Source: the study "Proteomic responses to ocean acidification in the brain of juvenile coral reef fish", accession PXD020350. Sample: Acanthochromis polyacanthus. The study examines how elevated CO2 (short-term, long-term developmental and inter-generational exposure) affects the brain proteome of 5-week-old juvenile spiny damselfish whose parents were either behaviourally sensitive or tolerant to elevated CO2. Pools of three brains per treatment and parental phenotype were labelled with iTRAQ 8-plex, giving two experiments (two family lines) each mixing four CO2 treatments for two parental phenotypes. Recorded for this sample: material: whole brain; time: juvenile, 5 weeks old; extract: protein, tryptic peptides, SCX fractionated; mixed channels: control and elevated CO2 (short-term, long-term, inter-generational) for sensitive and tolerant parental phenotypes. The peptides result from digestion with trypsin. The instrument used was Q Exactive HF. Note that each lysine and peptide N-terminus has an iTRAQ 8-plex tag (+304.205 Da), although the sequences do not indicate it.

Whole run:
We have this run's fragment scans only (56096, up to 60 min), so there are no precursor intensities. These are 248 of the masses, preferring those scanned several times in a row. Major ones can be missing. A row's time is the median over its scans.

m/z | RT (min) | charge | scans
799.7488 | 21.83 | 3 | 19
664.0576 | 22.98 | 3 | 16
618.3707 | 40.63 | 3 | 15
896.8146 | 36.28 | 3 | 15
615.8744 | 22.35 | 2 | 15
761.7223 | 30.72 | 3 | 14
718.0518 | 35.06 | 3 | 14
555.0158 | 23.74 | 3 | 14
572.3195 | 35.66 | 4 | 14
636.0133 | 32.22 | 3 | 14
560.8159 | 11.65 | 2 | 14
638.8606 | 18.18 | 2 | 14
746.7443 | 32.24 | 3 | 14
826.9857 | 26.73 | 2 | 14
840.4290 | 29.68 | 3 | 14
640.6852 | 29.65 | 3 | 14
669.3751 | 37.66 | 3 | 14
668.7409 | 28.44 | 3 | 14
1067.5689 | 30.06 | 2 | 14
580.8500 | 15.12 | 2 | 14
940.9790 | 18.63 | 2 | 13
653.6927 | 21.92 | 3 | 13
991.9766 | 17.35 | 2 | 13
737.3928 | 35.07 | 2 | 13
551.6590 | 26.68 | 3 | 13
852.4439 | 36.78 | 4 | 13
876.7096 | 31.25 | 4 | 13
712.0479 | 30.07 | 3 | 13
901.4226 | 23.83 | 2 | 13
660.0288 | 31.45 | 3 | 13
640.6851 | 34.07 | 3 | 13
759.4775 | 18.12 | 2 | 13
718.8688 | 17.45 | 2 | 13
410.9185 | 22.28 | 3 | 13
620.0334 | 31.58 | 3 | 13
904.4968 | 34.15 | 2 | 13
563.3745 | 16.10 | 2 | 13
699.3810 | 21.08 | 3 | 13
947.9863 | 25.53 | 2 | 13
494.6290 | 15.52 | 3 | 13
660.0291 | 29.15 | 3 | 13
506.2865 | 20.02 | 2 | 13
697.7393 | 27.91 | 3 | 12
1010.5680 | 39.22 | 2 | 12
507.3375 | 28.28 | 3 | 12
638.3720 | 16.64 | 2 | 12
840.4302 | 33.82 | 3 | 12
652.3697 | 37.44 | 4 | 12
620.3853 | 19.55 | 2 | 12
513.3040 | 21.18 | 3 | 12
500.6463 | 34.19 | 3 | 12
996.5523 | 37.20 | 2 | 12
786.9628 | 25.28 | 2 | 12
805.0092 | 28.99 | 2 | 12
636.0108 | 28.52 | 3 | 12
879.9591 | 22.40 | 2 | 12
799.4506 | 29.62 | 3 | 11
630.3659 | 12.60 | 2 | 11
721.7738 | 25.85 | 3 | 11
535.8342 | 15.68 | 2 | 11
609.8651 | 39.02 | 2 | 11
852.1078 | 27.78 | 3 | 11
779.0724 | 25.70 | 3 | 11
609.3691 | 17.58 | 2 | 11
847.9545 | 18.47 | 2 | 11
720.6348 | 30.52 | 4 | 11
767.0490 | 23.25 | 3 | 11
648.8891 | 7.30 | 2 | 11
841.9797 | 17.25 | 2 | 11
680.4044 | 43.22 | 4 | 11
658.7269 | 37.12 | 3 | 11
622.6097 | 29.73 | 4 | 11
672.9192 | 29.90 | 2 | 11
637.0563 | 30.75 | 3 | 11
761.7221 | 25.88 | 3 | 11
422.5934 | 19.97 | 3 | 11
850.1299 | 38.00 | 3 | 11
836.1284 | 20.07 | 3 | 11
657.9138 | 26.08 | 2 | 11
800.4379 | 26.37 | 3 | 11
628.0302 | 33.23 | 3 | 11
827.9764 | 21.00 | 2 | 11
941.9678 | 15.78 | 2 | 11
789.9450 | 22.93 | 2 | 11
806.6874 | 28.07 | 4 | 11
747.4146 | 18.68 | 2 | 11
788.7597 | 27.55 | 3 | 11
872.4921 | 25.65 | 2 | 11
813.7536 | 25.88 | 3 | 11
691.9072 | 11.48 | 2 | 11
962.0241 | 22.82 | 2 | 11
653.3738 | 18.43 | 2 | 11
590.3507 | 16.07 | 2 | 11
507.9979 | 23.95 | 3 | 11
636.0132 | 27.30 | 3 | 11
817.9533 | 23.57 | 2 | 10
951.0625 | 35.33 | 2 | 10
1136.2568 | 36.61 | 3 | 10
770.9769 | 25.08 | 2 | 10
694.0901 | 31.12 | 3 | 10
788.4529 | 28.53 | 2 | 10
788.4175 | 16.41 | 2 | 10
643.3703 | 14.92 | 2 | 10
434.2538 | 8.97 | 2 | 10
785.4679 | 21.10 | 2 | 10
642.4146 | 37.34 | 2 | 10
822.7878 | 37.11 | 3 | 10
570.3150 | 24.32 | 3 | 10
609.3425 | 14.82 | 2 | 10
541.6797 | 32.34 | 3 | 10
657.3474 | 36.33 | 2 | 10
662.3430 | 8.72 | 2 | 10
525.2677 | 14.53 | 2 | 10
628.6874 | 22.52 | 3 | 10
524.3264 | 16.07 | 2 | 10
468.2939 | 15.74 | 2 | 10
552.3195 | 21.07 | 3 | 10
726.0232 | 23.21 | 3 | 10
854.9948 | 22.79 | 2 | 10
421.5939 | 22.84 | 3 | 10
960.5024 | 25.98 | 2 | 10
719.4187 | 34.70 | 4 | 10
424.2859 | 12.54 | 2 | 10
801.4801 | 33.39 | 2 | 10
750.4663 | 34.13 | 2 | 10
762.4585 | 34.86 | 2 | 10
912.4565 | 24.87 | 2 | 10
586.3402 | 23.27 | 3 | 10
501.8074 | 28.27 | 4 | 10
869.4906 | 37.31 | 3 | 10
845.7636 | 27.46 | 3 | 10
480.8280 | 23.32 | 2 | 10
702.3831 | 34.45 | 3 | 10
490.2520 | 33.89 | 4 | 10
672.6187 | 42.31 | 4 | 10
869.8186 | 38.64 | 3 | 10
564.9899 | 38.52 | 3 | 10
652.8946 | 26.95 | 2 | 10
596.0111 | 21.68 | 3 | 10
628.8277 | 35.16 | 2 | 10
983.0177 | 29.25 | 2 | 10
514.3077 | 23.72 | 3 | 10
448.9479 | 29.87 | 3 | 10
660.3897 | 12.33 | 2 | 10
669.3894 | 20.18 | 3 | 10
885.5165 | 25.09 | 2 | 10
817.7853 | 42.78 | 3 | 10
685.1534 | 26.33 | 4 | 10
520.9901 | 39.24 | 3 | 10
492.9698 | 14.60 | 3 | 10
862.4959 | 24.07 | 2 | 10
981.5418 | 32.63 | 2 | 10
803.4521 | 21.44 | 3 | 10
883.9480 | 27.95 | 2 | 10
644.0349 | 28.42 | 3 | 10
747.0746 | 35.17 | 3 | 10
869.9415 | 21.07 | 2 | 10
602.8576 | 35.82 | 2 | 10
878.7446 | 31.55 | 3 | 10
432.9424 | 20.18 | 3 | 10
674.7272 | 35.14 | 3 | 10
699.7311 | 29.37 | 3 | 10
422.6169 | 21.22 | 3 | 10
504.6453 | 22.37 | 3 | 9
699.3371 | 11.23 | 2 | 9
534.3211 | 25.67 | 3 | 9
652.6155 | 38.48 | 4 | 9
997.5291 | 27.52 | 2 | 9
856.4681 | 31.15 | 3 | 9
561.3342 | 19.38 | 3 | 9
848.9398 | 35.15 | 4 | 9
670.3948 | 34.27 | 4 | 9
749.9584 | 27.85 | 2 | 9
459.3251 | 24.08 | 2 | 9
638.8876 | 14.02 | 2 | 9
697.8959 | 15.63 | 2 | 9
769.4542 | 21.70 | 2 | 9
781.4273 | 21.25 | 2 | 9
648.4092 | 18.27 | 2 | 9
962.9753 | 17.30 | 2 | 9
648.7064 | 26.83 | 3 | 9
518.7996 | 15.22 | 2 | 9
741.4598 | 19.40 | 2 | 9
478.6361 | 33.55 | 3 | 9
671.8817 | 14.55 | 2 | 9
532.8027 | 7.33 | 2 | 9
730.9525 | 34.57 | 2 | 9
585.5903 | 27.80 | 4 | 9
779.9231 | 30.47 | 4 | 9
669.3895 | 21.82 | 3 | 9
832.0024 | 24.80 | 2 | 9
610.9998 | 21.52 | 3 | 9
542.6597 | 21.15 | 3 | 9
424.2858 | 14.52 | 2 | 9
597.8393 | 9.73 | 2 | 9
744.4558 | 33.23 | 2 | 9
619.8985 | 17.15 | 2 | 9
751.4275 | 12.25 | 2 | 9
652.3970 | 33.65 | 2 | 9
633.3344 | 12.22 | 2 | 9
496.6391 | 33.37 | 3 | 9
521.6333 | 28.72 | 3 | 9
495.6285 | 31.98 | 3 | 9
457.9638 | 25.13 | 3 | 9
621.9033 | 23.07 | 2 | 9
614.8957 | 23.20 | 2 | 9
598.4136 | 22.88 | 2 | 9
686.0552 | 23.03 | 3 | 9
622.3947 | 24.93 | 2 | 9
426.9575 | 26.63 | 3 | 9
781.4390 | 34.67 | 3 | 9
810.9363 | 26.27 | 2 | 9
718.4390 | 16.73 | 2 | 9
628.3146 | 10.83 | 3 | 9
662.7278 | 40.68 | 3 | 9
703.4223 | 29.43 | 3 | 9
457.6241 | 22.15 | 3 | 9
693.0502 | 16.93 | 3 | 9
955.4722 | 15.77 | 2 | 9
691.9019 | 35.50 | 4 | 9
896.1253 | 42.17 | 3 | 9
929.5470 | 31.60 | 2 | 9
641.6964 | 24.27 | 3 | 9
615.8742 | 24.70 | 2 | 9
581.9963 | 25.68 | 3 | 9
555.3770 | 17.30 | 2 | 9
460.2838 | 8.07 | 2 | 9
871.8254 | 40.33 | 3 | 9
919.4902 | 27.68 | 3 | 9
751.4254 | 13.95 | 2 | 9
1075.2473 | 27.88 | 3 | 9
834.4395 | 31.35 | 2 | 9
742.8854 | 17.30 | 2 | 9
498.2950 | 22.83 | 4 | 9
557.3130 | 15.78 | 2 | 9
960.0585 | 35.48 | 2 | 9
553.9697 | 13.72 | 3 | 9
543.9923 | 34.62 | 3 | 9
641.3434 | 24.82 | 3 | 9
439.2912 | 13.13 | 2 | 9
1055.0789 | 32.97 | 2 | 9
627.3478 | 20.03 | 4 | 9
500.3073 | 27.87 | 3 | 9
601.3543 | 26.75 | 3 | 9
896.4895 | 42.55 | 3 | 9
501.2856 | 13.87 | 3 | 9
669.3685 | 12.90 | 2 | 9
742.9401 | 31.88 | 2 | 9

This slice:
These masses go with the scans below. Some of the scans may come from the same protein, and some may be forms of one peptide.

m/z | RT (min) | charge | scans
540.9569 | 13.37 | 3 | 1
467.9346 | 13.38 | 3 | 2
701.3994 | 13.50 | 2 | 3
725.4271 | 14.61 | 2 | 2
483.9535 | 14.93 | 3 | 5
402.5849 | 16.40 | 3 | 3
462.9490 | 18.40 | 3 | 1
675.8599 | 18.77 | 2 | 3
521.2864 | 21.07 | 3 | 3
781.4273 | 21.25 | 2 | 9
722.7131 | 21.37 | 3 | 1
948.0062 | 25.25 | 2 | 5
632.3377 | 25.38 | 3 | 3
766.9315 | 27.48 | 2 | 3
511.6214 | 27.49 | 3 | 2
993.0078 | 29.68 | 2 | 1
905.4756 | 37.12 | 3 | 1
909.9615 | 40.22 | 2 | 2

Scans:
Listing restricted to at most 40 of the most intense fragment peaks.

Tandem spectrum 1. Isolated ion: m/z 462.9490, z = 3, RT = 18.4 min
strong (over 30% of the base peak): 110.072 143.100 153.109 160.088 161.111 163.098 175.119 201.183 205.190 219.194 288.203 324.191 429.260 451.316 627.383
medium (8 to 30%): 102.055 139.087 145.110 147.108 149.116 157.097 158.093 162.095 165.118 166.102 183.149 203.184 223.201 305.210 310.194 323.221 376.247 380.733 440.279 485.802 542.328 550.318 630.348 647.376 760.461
Ion assignments: 175.119: y1 | 288.203: y2 | 627.383: y5 | 647.376: b3 | 324.191: b3(2+) | 760.461: b4 | 380.733: b4(2+) | 429.260: b5(2+) | 485.802: b6(2+) | 550.318: b7(2+) | 158.093: y1-17 | 630.348: b3-17 | 102.055: imm. E | 305.210: intact tag
Rank 1: RGEIPLELR, 0.99
Protein: NSFL1 cofactor p47 (A0A3Q1GJU4)

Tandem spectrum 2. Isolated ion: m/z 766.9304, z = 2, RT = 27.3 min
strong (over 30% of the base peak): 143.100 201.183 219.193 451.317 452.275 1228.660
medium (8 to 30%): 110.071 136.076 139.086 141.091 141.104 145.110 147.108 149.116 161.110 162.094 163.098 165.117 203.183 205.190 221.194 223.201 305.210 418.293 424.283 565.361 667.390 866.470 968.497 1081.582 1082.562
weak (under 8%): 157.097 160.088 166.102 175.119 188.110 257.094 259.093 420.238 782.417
Ion assignments: 451.317: y1 | 667.390: y3 | 782.417: y4 | 968.497: y5 | 1081.582: y6 | 452.275: b1 | 565.361: b2 | 866.470: b4 | 424.283: a1 | 305.210: intact tag
Rank 1: FLWDSEK, 0.99
Protein: Sodium/potassium-transporting ATPase subunit beta (A0A3Q1HZ68)

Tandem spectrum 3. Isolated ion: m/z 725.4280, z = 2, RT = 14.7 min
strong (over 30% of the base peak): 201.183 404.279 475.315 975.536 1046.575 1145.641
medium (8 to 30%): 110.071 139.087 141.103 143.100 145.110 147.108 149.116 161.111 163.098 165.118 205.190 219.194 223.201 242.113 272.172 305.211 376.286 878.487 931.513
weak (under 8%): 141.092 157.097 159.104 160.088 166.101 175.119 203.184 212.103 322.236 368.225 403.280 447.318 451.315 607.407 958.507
Ion assignments: 175.119: y1 | 272.172: y2 | 878.487: y8 | 975.536: y9 | 1046.575: y10 | 404.279: b1 | 475.315: b2 | 958.507: y9-17 | 376.286: a1 | 447.318: a2 | 110.071: imm. H | 305.211: intact tag
Rank 1: VAPPGLTHTPR, 0.99
Protein: Sodium/potassium-transporting ATPase subunit beta (A0A3Q1HZ68)

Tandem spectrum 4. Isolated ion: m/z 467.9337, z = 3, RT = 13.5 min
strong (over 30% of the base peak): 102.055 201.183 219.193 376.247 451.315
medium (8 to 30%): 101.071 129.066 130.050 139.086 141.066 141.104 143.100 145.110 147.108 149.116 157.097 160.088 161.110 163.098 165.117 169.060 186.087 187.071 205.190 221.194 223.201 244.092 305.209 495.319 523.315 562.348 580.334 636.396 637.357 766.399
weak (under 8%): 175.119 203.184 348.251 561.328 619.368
Ion assignments: 451.315: y1 | 636.396: y3 | 376.247: b1 | 523.315: b2 | 580.334: b3 | 637.357: b4 | 766.399: b5 | 562.348: y2-17 | 619.368: y3-17 | 348.251: a1 | 495.319: a2 | 244.092: int GGE | 101.071: imm. Q | 102.055: imm. E | 305.209: intact tag
Rank 1: AFGGEGQK, 0.99
Protein: NSFL1 cofactor p47 (A0A3Q1GJU4)

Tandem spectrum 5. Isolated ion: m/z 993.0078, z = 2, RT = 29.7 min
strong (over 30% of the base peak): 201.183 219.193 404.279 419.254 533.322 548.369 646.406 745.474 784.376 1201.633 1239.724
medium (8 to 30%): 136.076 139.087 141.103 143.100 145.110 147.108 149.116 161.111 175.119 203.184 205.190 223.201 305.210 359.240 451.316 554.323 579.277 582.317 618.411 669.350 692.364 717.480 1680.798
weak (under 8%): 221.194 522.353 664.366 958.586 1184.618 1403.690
Ion assignments: 175.119: y1 | 359.240: y3 | 1201.633: y11 | 1403.690: y13 | 419.254: b1 | 582.317: b2 | 669.350: b3 | 784.376: b4 | 554.323: a2 | 136.076: imm. Y | 305.210: intact tag
Rank 1: NYSDPGNANFLEAIR, 0.90
Protein: NSFL1 cofactor p47 (A0A3Q1GJU4)

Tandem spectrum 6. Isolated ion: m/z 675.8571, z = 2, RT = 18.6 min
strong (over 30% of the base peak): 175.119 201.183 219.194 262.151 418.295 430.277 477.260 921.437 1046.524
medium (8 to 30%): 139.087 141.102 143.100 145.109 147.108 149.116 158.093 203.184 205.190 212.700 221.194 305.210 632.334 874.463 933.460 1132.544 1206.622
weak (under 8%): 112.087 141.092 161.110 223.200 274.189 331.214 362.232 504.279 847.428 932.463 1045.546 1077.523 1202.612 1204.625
Ion assignments: 175.119: y1 | 274.189: y2 | 331.214: y3 | 430.277: y4 | 632.334: y6 | 874.463: y8 | 362.232: b1 | 477.260: b2 | 921.437: b6 | 1077.523: b8 | 158.093: y1-17 | 112.087: imm. R-17 | 305.210: intact tag
Rank 1: GDLESDVGVR, 0.90
Protein: Sodium/potassium-transporting ATPase subunit beta (A0A3Q1HZ68)

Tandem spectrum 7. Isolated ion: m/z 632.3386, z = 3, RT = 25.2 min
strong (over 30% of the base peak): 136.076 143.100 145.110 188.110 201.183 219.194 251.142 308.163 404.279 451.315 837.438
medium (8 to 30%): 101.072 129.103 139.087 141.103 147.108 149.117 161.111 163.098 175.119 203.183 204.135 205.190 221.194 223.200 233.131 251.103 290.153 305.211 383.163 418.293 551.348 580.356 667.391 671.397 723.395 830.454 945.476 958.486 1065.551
Ion assignments: 451.315: y1 | 580.356: y2 | 667.391: y3 | 830.454: y4 | 945.476: y5 | 404.279: b1 | 551.348: b2 | 723.395: b4 | 837.438: b5 | 1065.551: b7 | 136.076: imm. Y | 305.211: intact tag
Rank 1: VFGDNIDYSEK, 0.99
Protein: Sodium/potassium-transporting ATPase subunit beta (A0A3Q1HZ68)

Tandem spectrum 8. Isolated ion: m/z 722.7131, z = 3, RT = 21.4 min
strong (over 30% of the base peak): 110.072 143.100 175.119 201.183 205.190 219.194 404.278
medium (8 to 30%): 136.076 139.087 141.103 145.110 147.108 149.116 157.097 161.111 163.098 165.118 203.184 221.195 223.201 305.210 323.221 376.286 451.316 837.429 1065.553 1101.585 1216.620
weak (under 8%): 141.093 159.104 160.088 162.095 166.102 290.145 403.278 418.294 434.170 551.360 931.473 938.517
Compared with scan 7, the neutral mass is about 271.12 Da heavier. Recurring here: scan 7's b1, b2, b5 and b7. Shifted by that mass: scan 7's y3 to 938.517 (y5 here), y4 to 1101.585 (y6 here), y5 to 1216.620 (y7 here).
Ion assignments: 175.119: y1 | 290.145: y2 | 938.517: y5 | 1101.585: y6 | 1216.620: y7 | 404.278: b1 | 551.360: b2 | 837.429: b5 | 1065.553: b7 | 376.286: a1 | 434.170: int FGDN | 136.076: imm. Y | 305.210: intact tag
Rank 1: VFGDNIDYSEKDR, 0.99
Protein: Sodium/potassium-transporting ATPase subunit beta (A0A3Q1HZ68)

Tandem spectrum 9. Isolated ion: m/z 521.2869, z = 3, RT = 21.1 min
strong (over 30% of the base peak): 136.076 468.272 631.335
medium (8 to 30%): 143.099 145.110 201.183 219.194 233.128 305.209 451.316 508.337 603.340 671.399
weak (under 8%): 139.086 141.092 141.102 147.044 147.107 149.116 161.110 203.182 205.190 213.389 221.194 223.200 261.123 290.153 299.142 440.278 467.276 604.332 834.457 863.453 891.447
Ion assignments: 451.316: y1 | 508.337: y2 | 671.399: y3 | 834.457: y4 | 468.272: b1 | 631.335: b2 | 891.447: b4 | 440.278: a1 | 603.340: a2 | 863.453: a4 | 233.128: int YP-28 | 261.123: int YP | 136.076: imm. Y | 305.209: intact tag
Rank 1: YYPYYGK, 0.99
Protein: Sodium/potassium-transporting ATPase subunit beta (A0A3Q1HZ68)

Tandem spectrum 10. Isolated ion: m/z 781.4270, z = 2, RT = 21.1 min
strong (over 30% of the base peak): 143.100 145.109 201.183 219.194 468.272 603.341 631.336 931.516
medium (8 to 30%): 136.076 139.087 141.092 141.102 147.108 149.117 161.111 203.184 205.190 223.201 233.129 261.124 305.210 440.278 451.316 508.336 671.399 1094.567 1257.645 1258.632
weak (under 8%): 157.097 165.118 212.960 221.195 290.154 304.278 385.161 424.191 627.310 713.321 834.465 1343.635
Same neutral mass as scan 9, in a different charge state and at about the same time. Shared peaks include scan 9's b1, b2, y1, y2, y3 and y4.
Ion assignments: 451.316: y1 | 508.336: y2 | 671.399: y3 | 834.465: y4 | 931.516: y5 | 1094.567: y6 | 468.272: b1 | 631.336: b2 | 440.278: a1 | 603.341: a2 | 233.129: int YP-28 | 261.124: int YP | 136.076: imm. Y | 305.210: intact tag
Rank 1: YYPYYGK, 0.99
Protein: Sodium/potassium-transporting ATPase subunit beta (A0A3Q1HZ68)

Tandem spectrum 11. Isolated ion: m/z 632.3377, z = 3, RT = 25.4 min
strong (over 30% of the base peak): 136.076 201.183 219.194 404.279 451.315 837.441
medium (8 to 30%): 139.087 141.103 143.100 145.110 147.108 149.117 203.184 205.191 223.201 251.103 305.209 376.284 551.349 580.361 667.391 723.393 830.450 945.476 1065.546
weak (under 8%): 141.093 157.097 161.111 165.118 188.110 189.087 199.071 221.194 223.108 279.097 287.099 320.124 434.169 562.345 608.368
The same precursor as scan 7 and at about the same time. The peaks in common include that scan's b4, b5, b7, y1, y2, y3, y4 and y5.
Ion assignments: 451.315: y1 | 580.361: y2 | 667.391: y3 | 830.450: y4 | 945.476: y5 | 404.279: b1 | 551.349: b2 | 608.368: b3 | 723.393: b4 | 837.441: b5 | 1065.546: b7 | 562.345: y2-18 | 376.284: a1 | 223.108: int YS-28 | 251.103: int YS | 279.097: int DY | 287.099: int GDN | 320.124: int FGD | 136.076: imm. Y | 305.209: intact tag
Rank 1: VFGDNIDYSEK, 0.99
Protein: Sodium/potassium-transporting ATPase subunit beta (A0A3Q1HZ68)

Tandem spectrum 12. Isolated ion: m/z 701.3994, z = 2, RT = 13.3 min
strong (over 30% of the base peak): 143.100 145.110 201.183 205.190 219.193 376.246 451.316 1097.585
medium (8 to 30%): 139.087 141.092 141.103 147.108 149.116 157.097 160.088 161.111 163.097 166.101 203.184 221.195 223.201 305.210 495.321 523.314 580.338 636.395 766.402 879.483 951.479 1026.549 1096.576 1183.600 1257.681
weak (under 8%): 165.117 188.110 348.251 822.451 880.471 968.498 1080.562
Same neutral mass as scan 4, in a different charge state and at about the same time. The peaks in common include that scan's b1, b2, b3, b5, y1 and y3.
Ion assignments: 451.316: y1 | 636.395: y3 | 822.451: y5 | 879.483: y6 | 1026.549: y7 | 376.246: b1 | 523.314: b2 | 580.338: b3 | 766.402: b5 | 951.479: b7 | 348.251: a1 | 495.321: a2 | 305.210: intact tag
Rank 1: AFGGEGQK, 0.99
Protein: NSFL1 cofactor p47 (A0A3Q1GJU4)

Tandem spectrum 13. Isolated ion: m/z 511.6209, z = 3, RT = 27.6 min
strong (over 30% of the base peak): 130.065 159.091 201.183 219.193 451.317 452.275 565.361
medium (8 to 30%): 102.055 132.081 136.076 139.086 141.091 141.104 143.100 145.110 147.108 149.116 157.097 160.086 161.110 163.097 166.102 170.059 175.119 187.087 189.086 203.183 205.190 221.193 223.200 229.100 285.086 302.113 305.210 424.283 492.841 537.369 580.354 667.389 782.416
Same neutral mass as scan 2, in a different charge state and at about the same time. The peaks in common include that scan's b1, b2, y1, y3 and y4.
Ion assignments: 451.317: y1 | 580.354: y2 | 667.389: y3 | 782.416: y4 | 452.275: b1 | 565.361: b2 | 424.283: a1 | 537.369: a2 | 302.113: int WD | 102.055: imm. E | 159.091: imm. W | 305.210: intact tag
Rank 1: FLWDSEK, 0.99
Protein: Sodium/potassium-transporting ATPase subunit beta (A0A3Q1HZ68)

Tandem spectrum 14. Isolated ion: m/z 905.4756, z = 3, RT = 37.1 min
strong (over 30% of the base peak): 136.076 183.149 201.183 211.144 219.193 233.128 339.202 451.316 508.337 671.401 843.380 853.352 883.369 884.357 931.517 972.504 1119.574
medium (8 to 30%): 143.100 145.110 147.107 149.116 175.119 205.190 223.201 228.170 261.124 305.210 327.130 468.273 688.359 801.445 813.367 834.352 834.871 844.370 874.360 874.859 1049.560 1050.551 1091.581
Relative to scan 10, the neutral mass is about 1152.57 Da heavier. Shared peaks include scan 10's b1, y1, y2, y3 and y5.
Ion assignments: 451.316: y1 | 508.337: y2 | 671.401: y3 | 931.517: y5 | 468.273: b1 | 688.359: b3 | 801.445: b4 | 972.504: b7 | 1119.574: b8 | 1091.581: a8 | 339.202: int PLQ | 136.076: imm. Y | 305.210: intact tag
Rank 1: YYGIGGGFPLQYYPYYGK, 0.99
Protein: Sodium/potassium-transporting ATPase subunit beta (A0A3Q1HZ68)

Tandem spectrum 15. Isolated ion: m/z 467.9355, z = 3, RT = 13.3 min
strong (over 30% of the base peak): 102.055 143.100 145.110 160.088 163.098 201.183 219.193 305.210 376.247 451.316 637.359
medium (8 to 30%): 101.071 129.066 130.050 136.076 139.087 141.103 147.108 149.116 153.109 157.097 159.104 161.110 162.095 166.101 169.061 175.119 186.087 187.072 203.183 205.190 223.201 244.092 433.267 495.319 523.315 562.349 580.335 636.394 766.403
The same neutral mass as scan 12, in a different charge state and at about the same time. Shared peaks include scan 12's b1, b2, b3, b5, y1 and y3.
Ion assignments: 451.316: y1 | 636.394: y3 | 376.247: b1 | 523.315: b2 | 580.335: b3 | 637.359: b4 | 766.403: b5 | 562.349: y2-17 | 495.319: a2 | 244.092: int GGE | 101.071: imm. Q | 102.055: imm. E | 305.210: intact tag
Rank 1: AFGGEGQK, 0.99
Protein: NSFL1 cofactor p47 (A0A3Q1GJU4)

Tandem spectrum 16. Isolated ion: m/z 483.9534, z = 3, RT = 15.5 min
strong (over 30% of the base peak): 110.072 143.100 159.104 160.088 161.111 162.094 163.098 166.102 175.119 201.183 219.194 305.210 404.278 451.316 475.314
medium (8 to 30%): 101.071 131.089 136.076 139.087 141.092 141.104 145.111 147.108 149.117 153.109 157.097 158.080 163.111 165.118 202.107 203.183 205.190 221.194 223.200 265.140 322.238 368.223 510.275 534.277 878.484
The same neutral mass as scan 3, at another charge. Recurring here: that scan's b1, b2, y1 and y8.
Ion assignments: 175.119: y1 | 510.275: y4 | 878.484: y8 | 404.278: b1 | 475.314: b2 | 110.072: imm. H | 305.210: intact tag
Rank 1: VAPPGLTHTPR, 0.99
Protein: Sodium/potassium-transporting ATPase subunit beta (A0A3Q1HZ68)

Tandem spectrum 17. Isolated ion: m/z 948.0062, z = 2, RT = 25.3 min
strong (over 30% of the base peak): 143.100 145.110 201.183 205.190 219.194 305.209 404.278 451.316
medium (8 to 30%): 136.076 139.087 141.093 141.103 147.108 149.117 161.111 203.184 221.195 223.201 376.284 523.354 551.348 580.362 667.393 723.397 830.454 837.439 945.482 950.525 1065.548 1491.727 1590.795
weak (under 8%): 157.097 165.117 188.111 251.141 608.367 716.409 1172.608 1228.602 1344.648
Same neutral mass as scan 7, in a different charge state and at about the same time. Shared peaks include that scan's b4, b5, b7, y1, y2, y3, y4 and y5.
Ion assignments: 451.316: y1 | 580.362: y2 | 667.393: y3 | 830.454: y4 | 945.482: y5 | 1172.608: y7 | 1344.648: y9 | 1491.727: y10 | 404.278: b1 | 551.348: b2 | 608.367: b3 | 723.397: b4 | 837.439: b5 | 950.525: b6 | 1065.548: b7 | 1228.602: b8 | 376.284: a1 | 523.354: a2 | 136.076: imm. Y | 305.209: intact tag
Rank 1: VFGDNIDYSEK, 0.99
Protein: Sodium/potassium-transporting ATPase subunit beta (A0A3Q1HZ68)

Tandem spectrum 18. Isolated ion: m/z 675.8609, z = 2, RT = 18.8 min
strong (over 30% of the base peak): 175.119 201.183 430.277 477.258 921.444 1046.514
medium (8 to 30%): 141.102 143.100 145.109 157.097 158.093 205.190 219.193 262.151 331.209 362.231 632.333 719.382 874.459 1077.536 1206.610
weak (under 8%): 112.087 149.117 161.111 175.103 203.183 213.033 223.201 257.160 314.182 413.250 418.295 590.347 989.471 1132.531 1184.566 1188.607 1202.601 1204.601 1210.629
Same precursor as scan 6 and at about the same time. Shared peaks include that scan's b2, b6, b8, y1, y3, y4, y6 and y8.
Ion assignments: 175.119: y1 | 331.209: y3 | 430.277: y4 | 632.333: y6 | 874.459: y8 | 989.471: y9 | 362.231: b1 | 477.258: b2 | 590.347: b3 | 719.382: b4 | 921.444: b6 | 1077.536: b8 | 158.093: y1-17 | 257.160: y2-17 | 314.182: y3-17 | 413.250: y4-17 | 157.097: int VG | 112.087: imm. R-17
Rank 1: GDLESDVGVR, 0.99
Protein: Sodium/potassium-transporting ATPase subunit beta (A0A3Q1HZ68)

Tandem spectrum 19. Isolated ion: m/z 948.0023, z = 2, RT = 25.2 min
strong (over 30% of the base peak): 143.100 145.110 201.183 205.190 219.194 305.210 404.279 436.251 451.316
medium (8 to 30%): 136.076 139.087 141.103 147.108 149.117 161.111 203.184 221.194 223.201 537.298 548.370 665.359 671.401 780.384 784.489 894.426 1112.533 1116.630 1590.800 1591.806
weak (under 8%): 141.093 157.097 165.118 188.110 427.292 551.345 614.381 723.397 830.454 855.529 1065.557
The same neutral mass as scan 11, at another charge and at about the same time. The peaks in common include scan 11's b1, b2, b4, b7, y1 and y4.
Ion assignments: 451.316: y1 | 830.454: y4 | 404.279: b1 | 551.345: b2 | 723.397: b4 | 1065.557: b7 | 136.076: imm. Y | 305.210: intact tag
Rank 1: VFGDNIDYSEK, 0.90
Protein: Sodium/potassium-transporting ATPase subunit beta (A0A3Q1HZ68)

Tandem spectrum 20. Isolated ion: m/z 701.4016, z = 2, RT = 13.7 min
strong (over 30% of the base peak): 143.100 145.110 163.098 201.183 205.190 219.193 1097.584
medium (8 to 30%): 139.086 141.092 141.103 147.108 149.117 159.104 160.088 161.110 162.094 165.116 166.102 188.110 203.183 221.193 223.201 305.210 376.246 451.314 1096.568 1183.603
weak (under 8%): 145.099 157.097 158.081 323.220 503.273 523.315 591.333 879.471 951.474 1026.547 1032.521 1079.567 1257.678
Same neutral mass as scan 15, at another charge and at about the same time. The peaks in common include that scan's b1, b2 and y1.
Ion assignments: 451.314: y1 | 879.471: y6 | 1026.547: y7 | 376.246: b1 | 523.315: b2 | 951.474: b7 | 305.210: intact tag
Rank 1: AFGGEGQK, 0.90
Protein: NSFL1 cofactor p47 (A0A3Q1GJU4)

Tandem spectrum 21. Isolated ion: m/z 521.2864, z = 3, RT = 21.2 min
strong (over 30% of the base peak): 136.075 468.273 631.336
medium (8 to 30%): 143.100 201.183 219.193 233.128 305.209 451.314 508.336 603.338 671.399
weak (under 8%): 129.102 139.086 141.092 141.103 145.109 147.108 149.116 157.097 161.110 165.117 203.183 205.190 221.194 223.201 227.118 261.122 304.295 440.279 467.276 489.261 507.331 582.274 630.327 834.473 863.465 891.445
The same precursor as scan 9 and at about the same time. The peaks in common include scan 9's b1, b2, b4, y1, y2 and y3.
Ion assignments: 451.314: y1 | 508.336: y2 | 671.399: y3 | 468.273: b1 | 631.336: b2 | 891.445: b4 | 440.279: a1 | 603.338: a2 | 233.128: int YP-28 | 261.122: int YP | 136.075: imm. Y | 305.209: intact tag
Rank 1: YYPYYGK, 0.99
Protein: Sodium/potassium-transporting ATPase subunit beta (A0A3Q1HZ68)

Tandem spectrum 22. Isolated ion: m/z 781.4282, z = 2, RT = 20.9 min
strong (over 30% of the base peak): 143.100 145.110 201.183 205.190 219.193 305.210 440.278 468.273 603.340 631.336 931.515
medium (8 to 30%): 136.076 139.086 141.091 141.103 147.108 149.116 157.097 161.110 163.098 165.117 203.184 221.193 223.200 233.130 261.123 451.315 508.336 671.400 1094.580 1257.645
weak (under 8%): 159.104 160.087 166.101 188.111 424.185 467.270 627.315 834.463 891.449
Same precursor as scan 10 and at about the same time. The peaks in common include that scan's b1, b2, y1, y2, y3, y4, y5 and y6.
Ion assignments: 451.315: y1 | 508.336: y2 | 671.400: y3 | 834.463: y4 | 931.515: y5 | 1094.580: y6 | 468.273: b1 | 631.336: b2 | 891.449: b4 | 440.278: a1 | 603.340: a2 | 424.185: int YPY | 136.076: imm. Y | 305.210: intact tag
Rank 1: YYPYYGK, 0.99
Protein: Sodium/potassium-transporting ATPase subunit beta (A0A3Q1HZ68)

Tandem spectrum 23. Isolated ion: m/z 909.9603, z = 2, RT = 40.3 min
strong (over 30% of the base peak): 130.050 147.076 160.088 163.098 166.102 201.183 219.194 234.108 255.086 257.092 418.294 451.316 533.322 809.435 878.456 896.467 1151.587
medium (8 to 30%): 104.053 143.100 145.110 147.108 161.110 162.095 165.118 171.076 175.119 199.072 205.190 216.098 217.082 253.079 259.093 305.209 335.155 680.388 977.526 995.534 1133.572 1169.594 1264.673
Ion assignments: 147.076: y1 | 234.108: y2 | 335.155: y3 | 418.294: b1 | 533.322: b2 | 680.388: b3 | 809.435: b4 | 896.467: b5 | 995.534: b6 | 1169.594: b8 | 130.050: y1-17 | 216.098: y2-18 | 217.082: y2-17 | 878.456: b5-18 | 977.526: b6-18 | 1151.587: b8-18 | 1264.673: b9-18 | 104.053: imm. M
Rank 1: IDFESVSSIMATSQ, 0.99
Protein: Eukaryotic translation initiation factor 3 subunit K (EIF3K, A0A3Q1GVW9)

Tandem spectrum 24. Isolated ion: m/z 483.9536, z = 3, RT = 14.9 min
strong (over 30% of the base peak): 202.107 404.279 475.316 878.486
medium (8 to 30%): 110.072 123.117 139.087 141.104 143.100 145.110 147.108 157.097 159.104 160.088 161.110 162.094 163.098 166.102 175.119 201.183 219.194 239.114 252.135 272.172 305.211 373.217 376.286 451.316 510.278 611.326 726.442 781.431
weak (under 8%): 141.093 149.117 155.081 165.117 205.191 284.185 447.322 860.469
Same precursor as scan 16. Recurring here: that scan's b1, b2, y1, y4 and y8.
Ion assignments: 175.119: y1 | 272.172: y2 | 373.217: y3 | 510.278: y4 | 611.326: y5 | 781.431: y7 | 878.486: y8 | 404.279: b1 | 475.316: b2 | 726.442: b5 | 860.469: y8-18 | 376.286: a1 | 447.322: a2 | 155.081: int PG | 239.114: int TH | 252.135: int PPG | 110.072: imm. H | 305.211: intact tag
Rank 1: VAPPGLTHTPR, 0.99
Protein: Sodium/potassium-transporting ATPase subunit beta (A0A3Q1HZ68)

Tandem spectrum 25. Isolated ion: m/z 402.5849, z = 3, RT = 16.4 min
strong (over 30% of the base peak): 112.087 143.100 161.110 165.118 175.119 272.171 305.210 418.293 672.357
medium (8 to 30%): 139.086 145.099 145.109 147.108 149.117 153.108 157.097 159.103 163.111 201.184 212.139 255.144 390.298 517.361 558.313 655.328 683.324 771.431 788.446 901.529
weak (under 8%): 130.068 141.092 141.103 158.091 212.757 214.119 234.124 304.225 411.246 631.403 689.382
Ion assignments: 175.119: y1 | 272.171: y2 | 689.382: y5 | 788.446: y6 | 418.293: b1 | 517.361: b2 | 631.403: b3 | 158.091: y1-17 | 255.144: y2-17 | 411.246: y3-17 | 558.313: y4-17 | 672.357: y5-17 | 771.431: y6-17 | 390.298: a1 | 112.087: imm. R-17 | 305.210: intact tag
Rank 1: IVNFRPR, 0.99
Protein: Sodium/potassium-transporting ATPase subunit beta (A0A3Q1HZ68)

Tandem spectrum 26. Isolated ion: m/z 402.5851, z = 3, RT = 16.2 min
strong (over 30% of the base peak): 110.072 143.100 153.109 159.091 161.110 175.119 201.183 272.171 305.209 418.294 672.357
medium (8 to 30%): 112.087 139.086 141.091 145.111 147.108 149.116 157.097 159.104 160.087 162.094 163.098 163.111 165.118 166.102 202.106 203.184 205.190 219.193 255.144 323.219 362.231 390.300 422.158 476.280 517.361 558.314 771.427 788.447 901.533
The same precursor as scan 25 and at about the same time. Shared peaks include scan 25's b1, b2, y1, y2 and y6.
Ion assignments: 175.119: y1 | 272.171: y2 | 788.447: y6 | 418.294: b1 | 517.361: b2 | 255.144: y2-17 | 558.314: y4-17 | 672.357: y5-17 | 771.427: y6-17 | 390.300: a1 | 112.087: imm. R-17 | 305.209: intact tag
Rank 1: IVNFRPR, 0.95
Protein: Sodium/potassium-transporting ATPase subunit beta (A0A3Q1HZ68)

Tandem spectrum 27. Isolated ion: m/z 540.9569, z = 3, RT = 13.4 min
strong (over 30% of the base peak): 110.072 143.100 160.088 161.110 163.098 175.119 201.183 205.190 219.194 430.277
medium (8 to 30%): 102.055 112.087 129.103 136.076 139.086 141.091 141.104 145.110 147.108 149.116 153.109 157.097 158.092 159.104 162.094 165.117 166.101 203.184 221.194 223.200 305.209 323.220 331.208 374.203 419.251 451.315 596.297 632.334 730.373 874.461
Compared with scan 18, the neutral mass is about 270.14 Da heavier. Recurring here: that scan's y1, y3, y4, y6 and y8.
Ion assignments: 175.119: y1 | 331.208: y3 | 430.277: y4 | 632.334: y6 | 874.461: y8 | 419.251: b1 | 374.203: b4(2+) | 596.297: b8(2+) | 158.092: y1-17 | 730.373: b4-17 | 102.055: imm. E | 112.087: imm. R-17 | 305.209: intact tag
Rank 1: NRGDLESDVGVR, 0.99
Protein: Sodium/potassium-transporting ATPase subunit beta (A0A3Q1HZ68)

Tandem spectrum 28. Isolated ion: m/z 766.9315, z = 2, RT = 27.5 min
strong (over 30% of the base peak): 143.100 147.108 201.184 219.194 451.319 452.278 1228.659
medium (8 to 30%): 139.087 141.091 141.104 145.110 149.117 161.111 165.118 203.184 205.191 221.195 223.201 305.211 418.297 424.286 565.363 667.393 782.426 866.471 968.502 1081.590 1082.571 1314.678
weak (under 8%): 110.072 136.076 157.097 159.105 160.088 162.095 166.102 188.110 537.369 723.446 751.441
The same precursor as scan 2 and at about the same time. The peaks in common include scan 2's b1, b2, b4, y1, y3, y4, y5 and y6.
Ion assignments: 451.319: y1 | 667.393: y3 | 782.426: y4 | 968.502: y5 | 1081.590: y6 | 452.278: b1 | 565.363: b2 | 751.441: b3 | 866.471: b4 | 424.286: a1 | 537.369: a2 | 723.446: a3 | 305.211: intact tag
Rank 1: FLWDSEK, 0.99
Protein: Sodium/potassium-transporting ATPase subunit beta (A0A3Q1HZ68)

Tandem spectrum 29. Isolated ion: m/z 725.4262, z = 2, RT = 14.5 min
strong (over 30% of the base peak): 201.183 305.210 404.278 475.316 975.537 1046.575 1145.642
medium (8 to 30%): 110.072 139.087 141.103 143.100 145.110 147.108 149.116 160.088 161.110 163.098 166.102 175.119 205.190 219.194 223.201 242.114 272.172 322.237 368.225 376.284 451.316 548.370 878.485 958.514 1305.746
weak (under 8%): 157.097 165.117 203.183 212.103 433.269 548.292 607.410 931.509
The same neutral mass as scan 16, at another charge. Recurring here: that scan's b1, b2, y1 and y8.
Ion assignments: 175.119: y1 | 272.172: y2 | 878.485: y8 | 975.537: y9 | 1046.575: y10 | 404.278: b1 | 475.316: b2 | 958.514: y9-17 | 376.284: a1 | 110.072: imm. H
Rank 1: VAPPGLTHTPR, 0.99
Protein: Sodium/potassium-transporting ATPase subunit beta (A0A3Q1HZ68)

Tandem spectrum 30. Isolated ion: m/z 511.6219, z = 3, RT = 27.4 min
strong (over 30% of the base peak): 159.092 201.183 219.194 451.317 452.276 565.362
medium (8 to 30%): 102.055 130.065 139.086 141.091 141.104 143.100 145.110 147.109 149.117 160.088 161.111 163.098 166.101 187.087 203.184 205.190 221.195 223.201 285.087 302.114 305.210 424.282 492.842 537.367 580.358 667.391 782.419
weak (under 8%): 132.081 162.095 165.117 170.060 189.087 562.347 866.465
The same neutral mass as scan 2, at another charge and at about the same time. Shared peaks include that scan's b1, b2, b4, y1, y3 and y4.
Ion assignments: 451.317: y1 | 580.358: y2 | 667.391: y3 | 782.419: y4 | 452.276: b1 | 565.362: b2 | 866.465: b4 | 562.347: y2-18 | 424.282: a1 | 537.367: a2 | 302.114: int WD | 102.055: imm. E | 159.092: imm. W | 305.210: intact tag
Rank 1: FLWDSEK, 0.99
Protein: Sodium/potassium-transporting ATPase subunit beta (A0A3Q1HZ68)

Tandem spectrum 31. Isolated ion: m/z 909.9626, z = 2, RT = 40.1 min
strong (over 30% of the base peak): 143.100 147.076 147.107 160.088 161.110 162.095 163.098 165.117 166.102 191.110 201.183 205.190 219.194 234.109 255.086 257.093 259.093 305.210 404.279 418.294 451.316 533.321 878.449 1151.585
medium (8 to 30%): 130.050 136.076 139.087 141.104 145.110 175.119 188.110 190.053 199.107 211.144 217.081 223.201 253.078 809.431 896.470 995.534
The same precursor as scan 23 and at about the same time. Shared peaks include scan 23's b1, b2, b4, b5, b6, y1 and y2.
Ion assignments: 147.076: y1 | 234.109: y2 | 418.294: b1 | 533.321: b2 | 809.431: b4 | 896.470: b5 | 995.534: b6 | 130.050: y1-17 | 217.081: y2-17 | 878.449: b5-18 | 1151.585: b8-18 | 305.210: intact tag
Rank 1: IDFESVSSIMATSQ, 0.90
Protein: Eukaryotic translation initiation factor 3 subunit K (EIF3K, A0A3Q1GVW9)

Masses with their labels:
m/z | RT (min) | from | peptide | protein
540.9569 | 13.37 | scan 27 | NRGDLESDVGVR | Sodium/potassium-transporting ATPase subunit beta (A0A3Q1HZ68)
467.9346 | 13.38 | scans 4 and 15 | AFGGEGQK | NSFL1 cofactor p47 (A0A3Q1GJU4)
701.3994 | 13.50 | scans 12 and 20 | AFGGEGQK | NSFL1 cofactor p47 (A0A3Q1GJU4)
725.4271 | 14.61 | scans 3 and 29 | VAPPGLTHTPR | Sodium/potassium-transporting ATPase subunit beta (A0A3Q1HZ68)
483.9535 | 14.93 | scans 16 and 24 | VAPPGLTHTPR | Sodium/potassium-transporting ATPase subunit beta (A0A3Q1HZ68)
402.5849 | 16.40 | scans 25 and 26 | IVNFRPR | Sodium/potassium-transporting ATPase subunit beta (A0A3Q1HZ68)
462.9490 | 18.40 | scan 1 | RGEIPLELR | NSFL1 cofactor p47 (A0A3Q1GJU4)
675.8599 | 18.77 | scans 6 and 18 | GDLESDVGVR | Sodium/potassium-transporting ATPase subunit beta (A0A3Q1HZ68)
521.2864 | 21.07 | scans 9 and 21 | YYPYYGK | Sodium/potassium-transporting ATPase subunit beta (A0A3Q1HZ68)
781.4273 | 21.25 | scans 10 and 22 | YYPYYGK | Sodium/potassium-transporting ATPase subunit beta (A0A3Q1HZ68)
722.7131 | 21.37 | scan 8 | VFGDNIDYSEKDR | Sodium/potassium-transporting ATPase subunit beta (A0A3Q1HZ68)
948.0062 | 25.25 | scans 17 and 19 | VFGDNIDYSEK | Sodium/potassium-transporting ATPase subunit beta (A0A3Q1HZ68)
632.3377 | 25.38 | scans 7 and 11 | VFGDNIDYSEK | Sodium/potassium-transporting ATPase subunit beta (A0A3Q1HZ68)
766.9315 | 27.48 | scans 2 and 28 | FLWDSEK | Sodium/potassium-transporting ATPase subunit beta (A0A3Q1HZ68)
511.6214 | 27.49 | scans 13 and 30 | FLWDSEK | Sodium/potassium-transporting ATPase subunit beta (A0A3Q1HZ68)
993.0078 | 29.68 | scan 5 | NYSDPGNANFLEAIR | NSFL1 cofactor p47 (A0A3Q1GJU4)
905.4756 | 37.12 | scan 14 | YYGIGGGFPLQYYPYYGK | Sodium/potassium-transporting ATPase subunit beta (A0A3Q1HZ68)
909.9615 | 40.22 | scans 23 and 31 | IDFESVSSIMATSQ | EIF3K

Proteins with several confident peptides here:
- Scans 1, 4, 5, 12, 15 and 20: 3 peptides of NSFL1 cofactor p47 (A0A3Q1GJU4). These scans cover residues 202-225 and 254-261 of its 374 residues.
- Scans 2, 3, 6, 7, 8, 9, 10, 11, 13, 14, 16, 17, 18, 19, 21, 22, 24, 25, 26, 27, 28, 29 and 30: 9 peptides of Sodium/potassium-transporting ATPase subunit beta (A0A3Q1HZ68). These scans cover residues 13-19, 70-80, 133-144, 181-187, 228-245 and 275-287 of its 301 residues.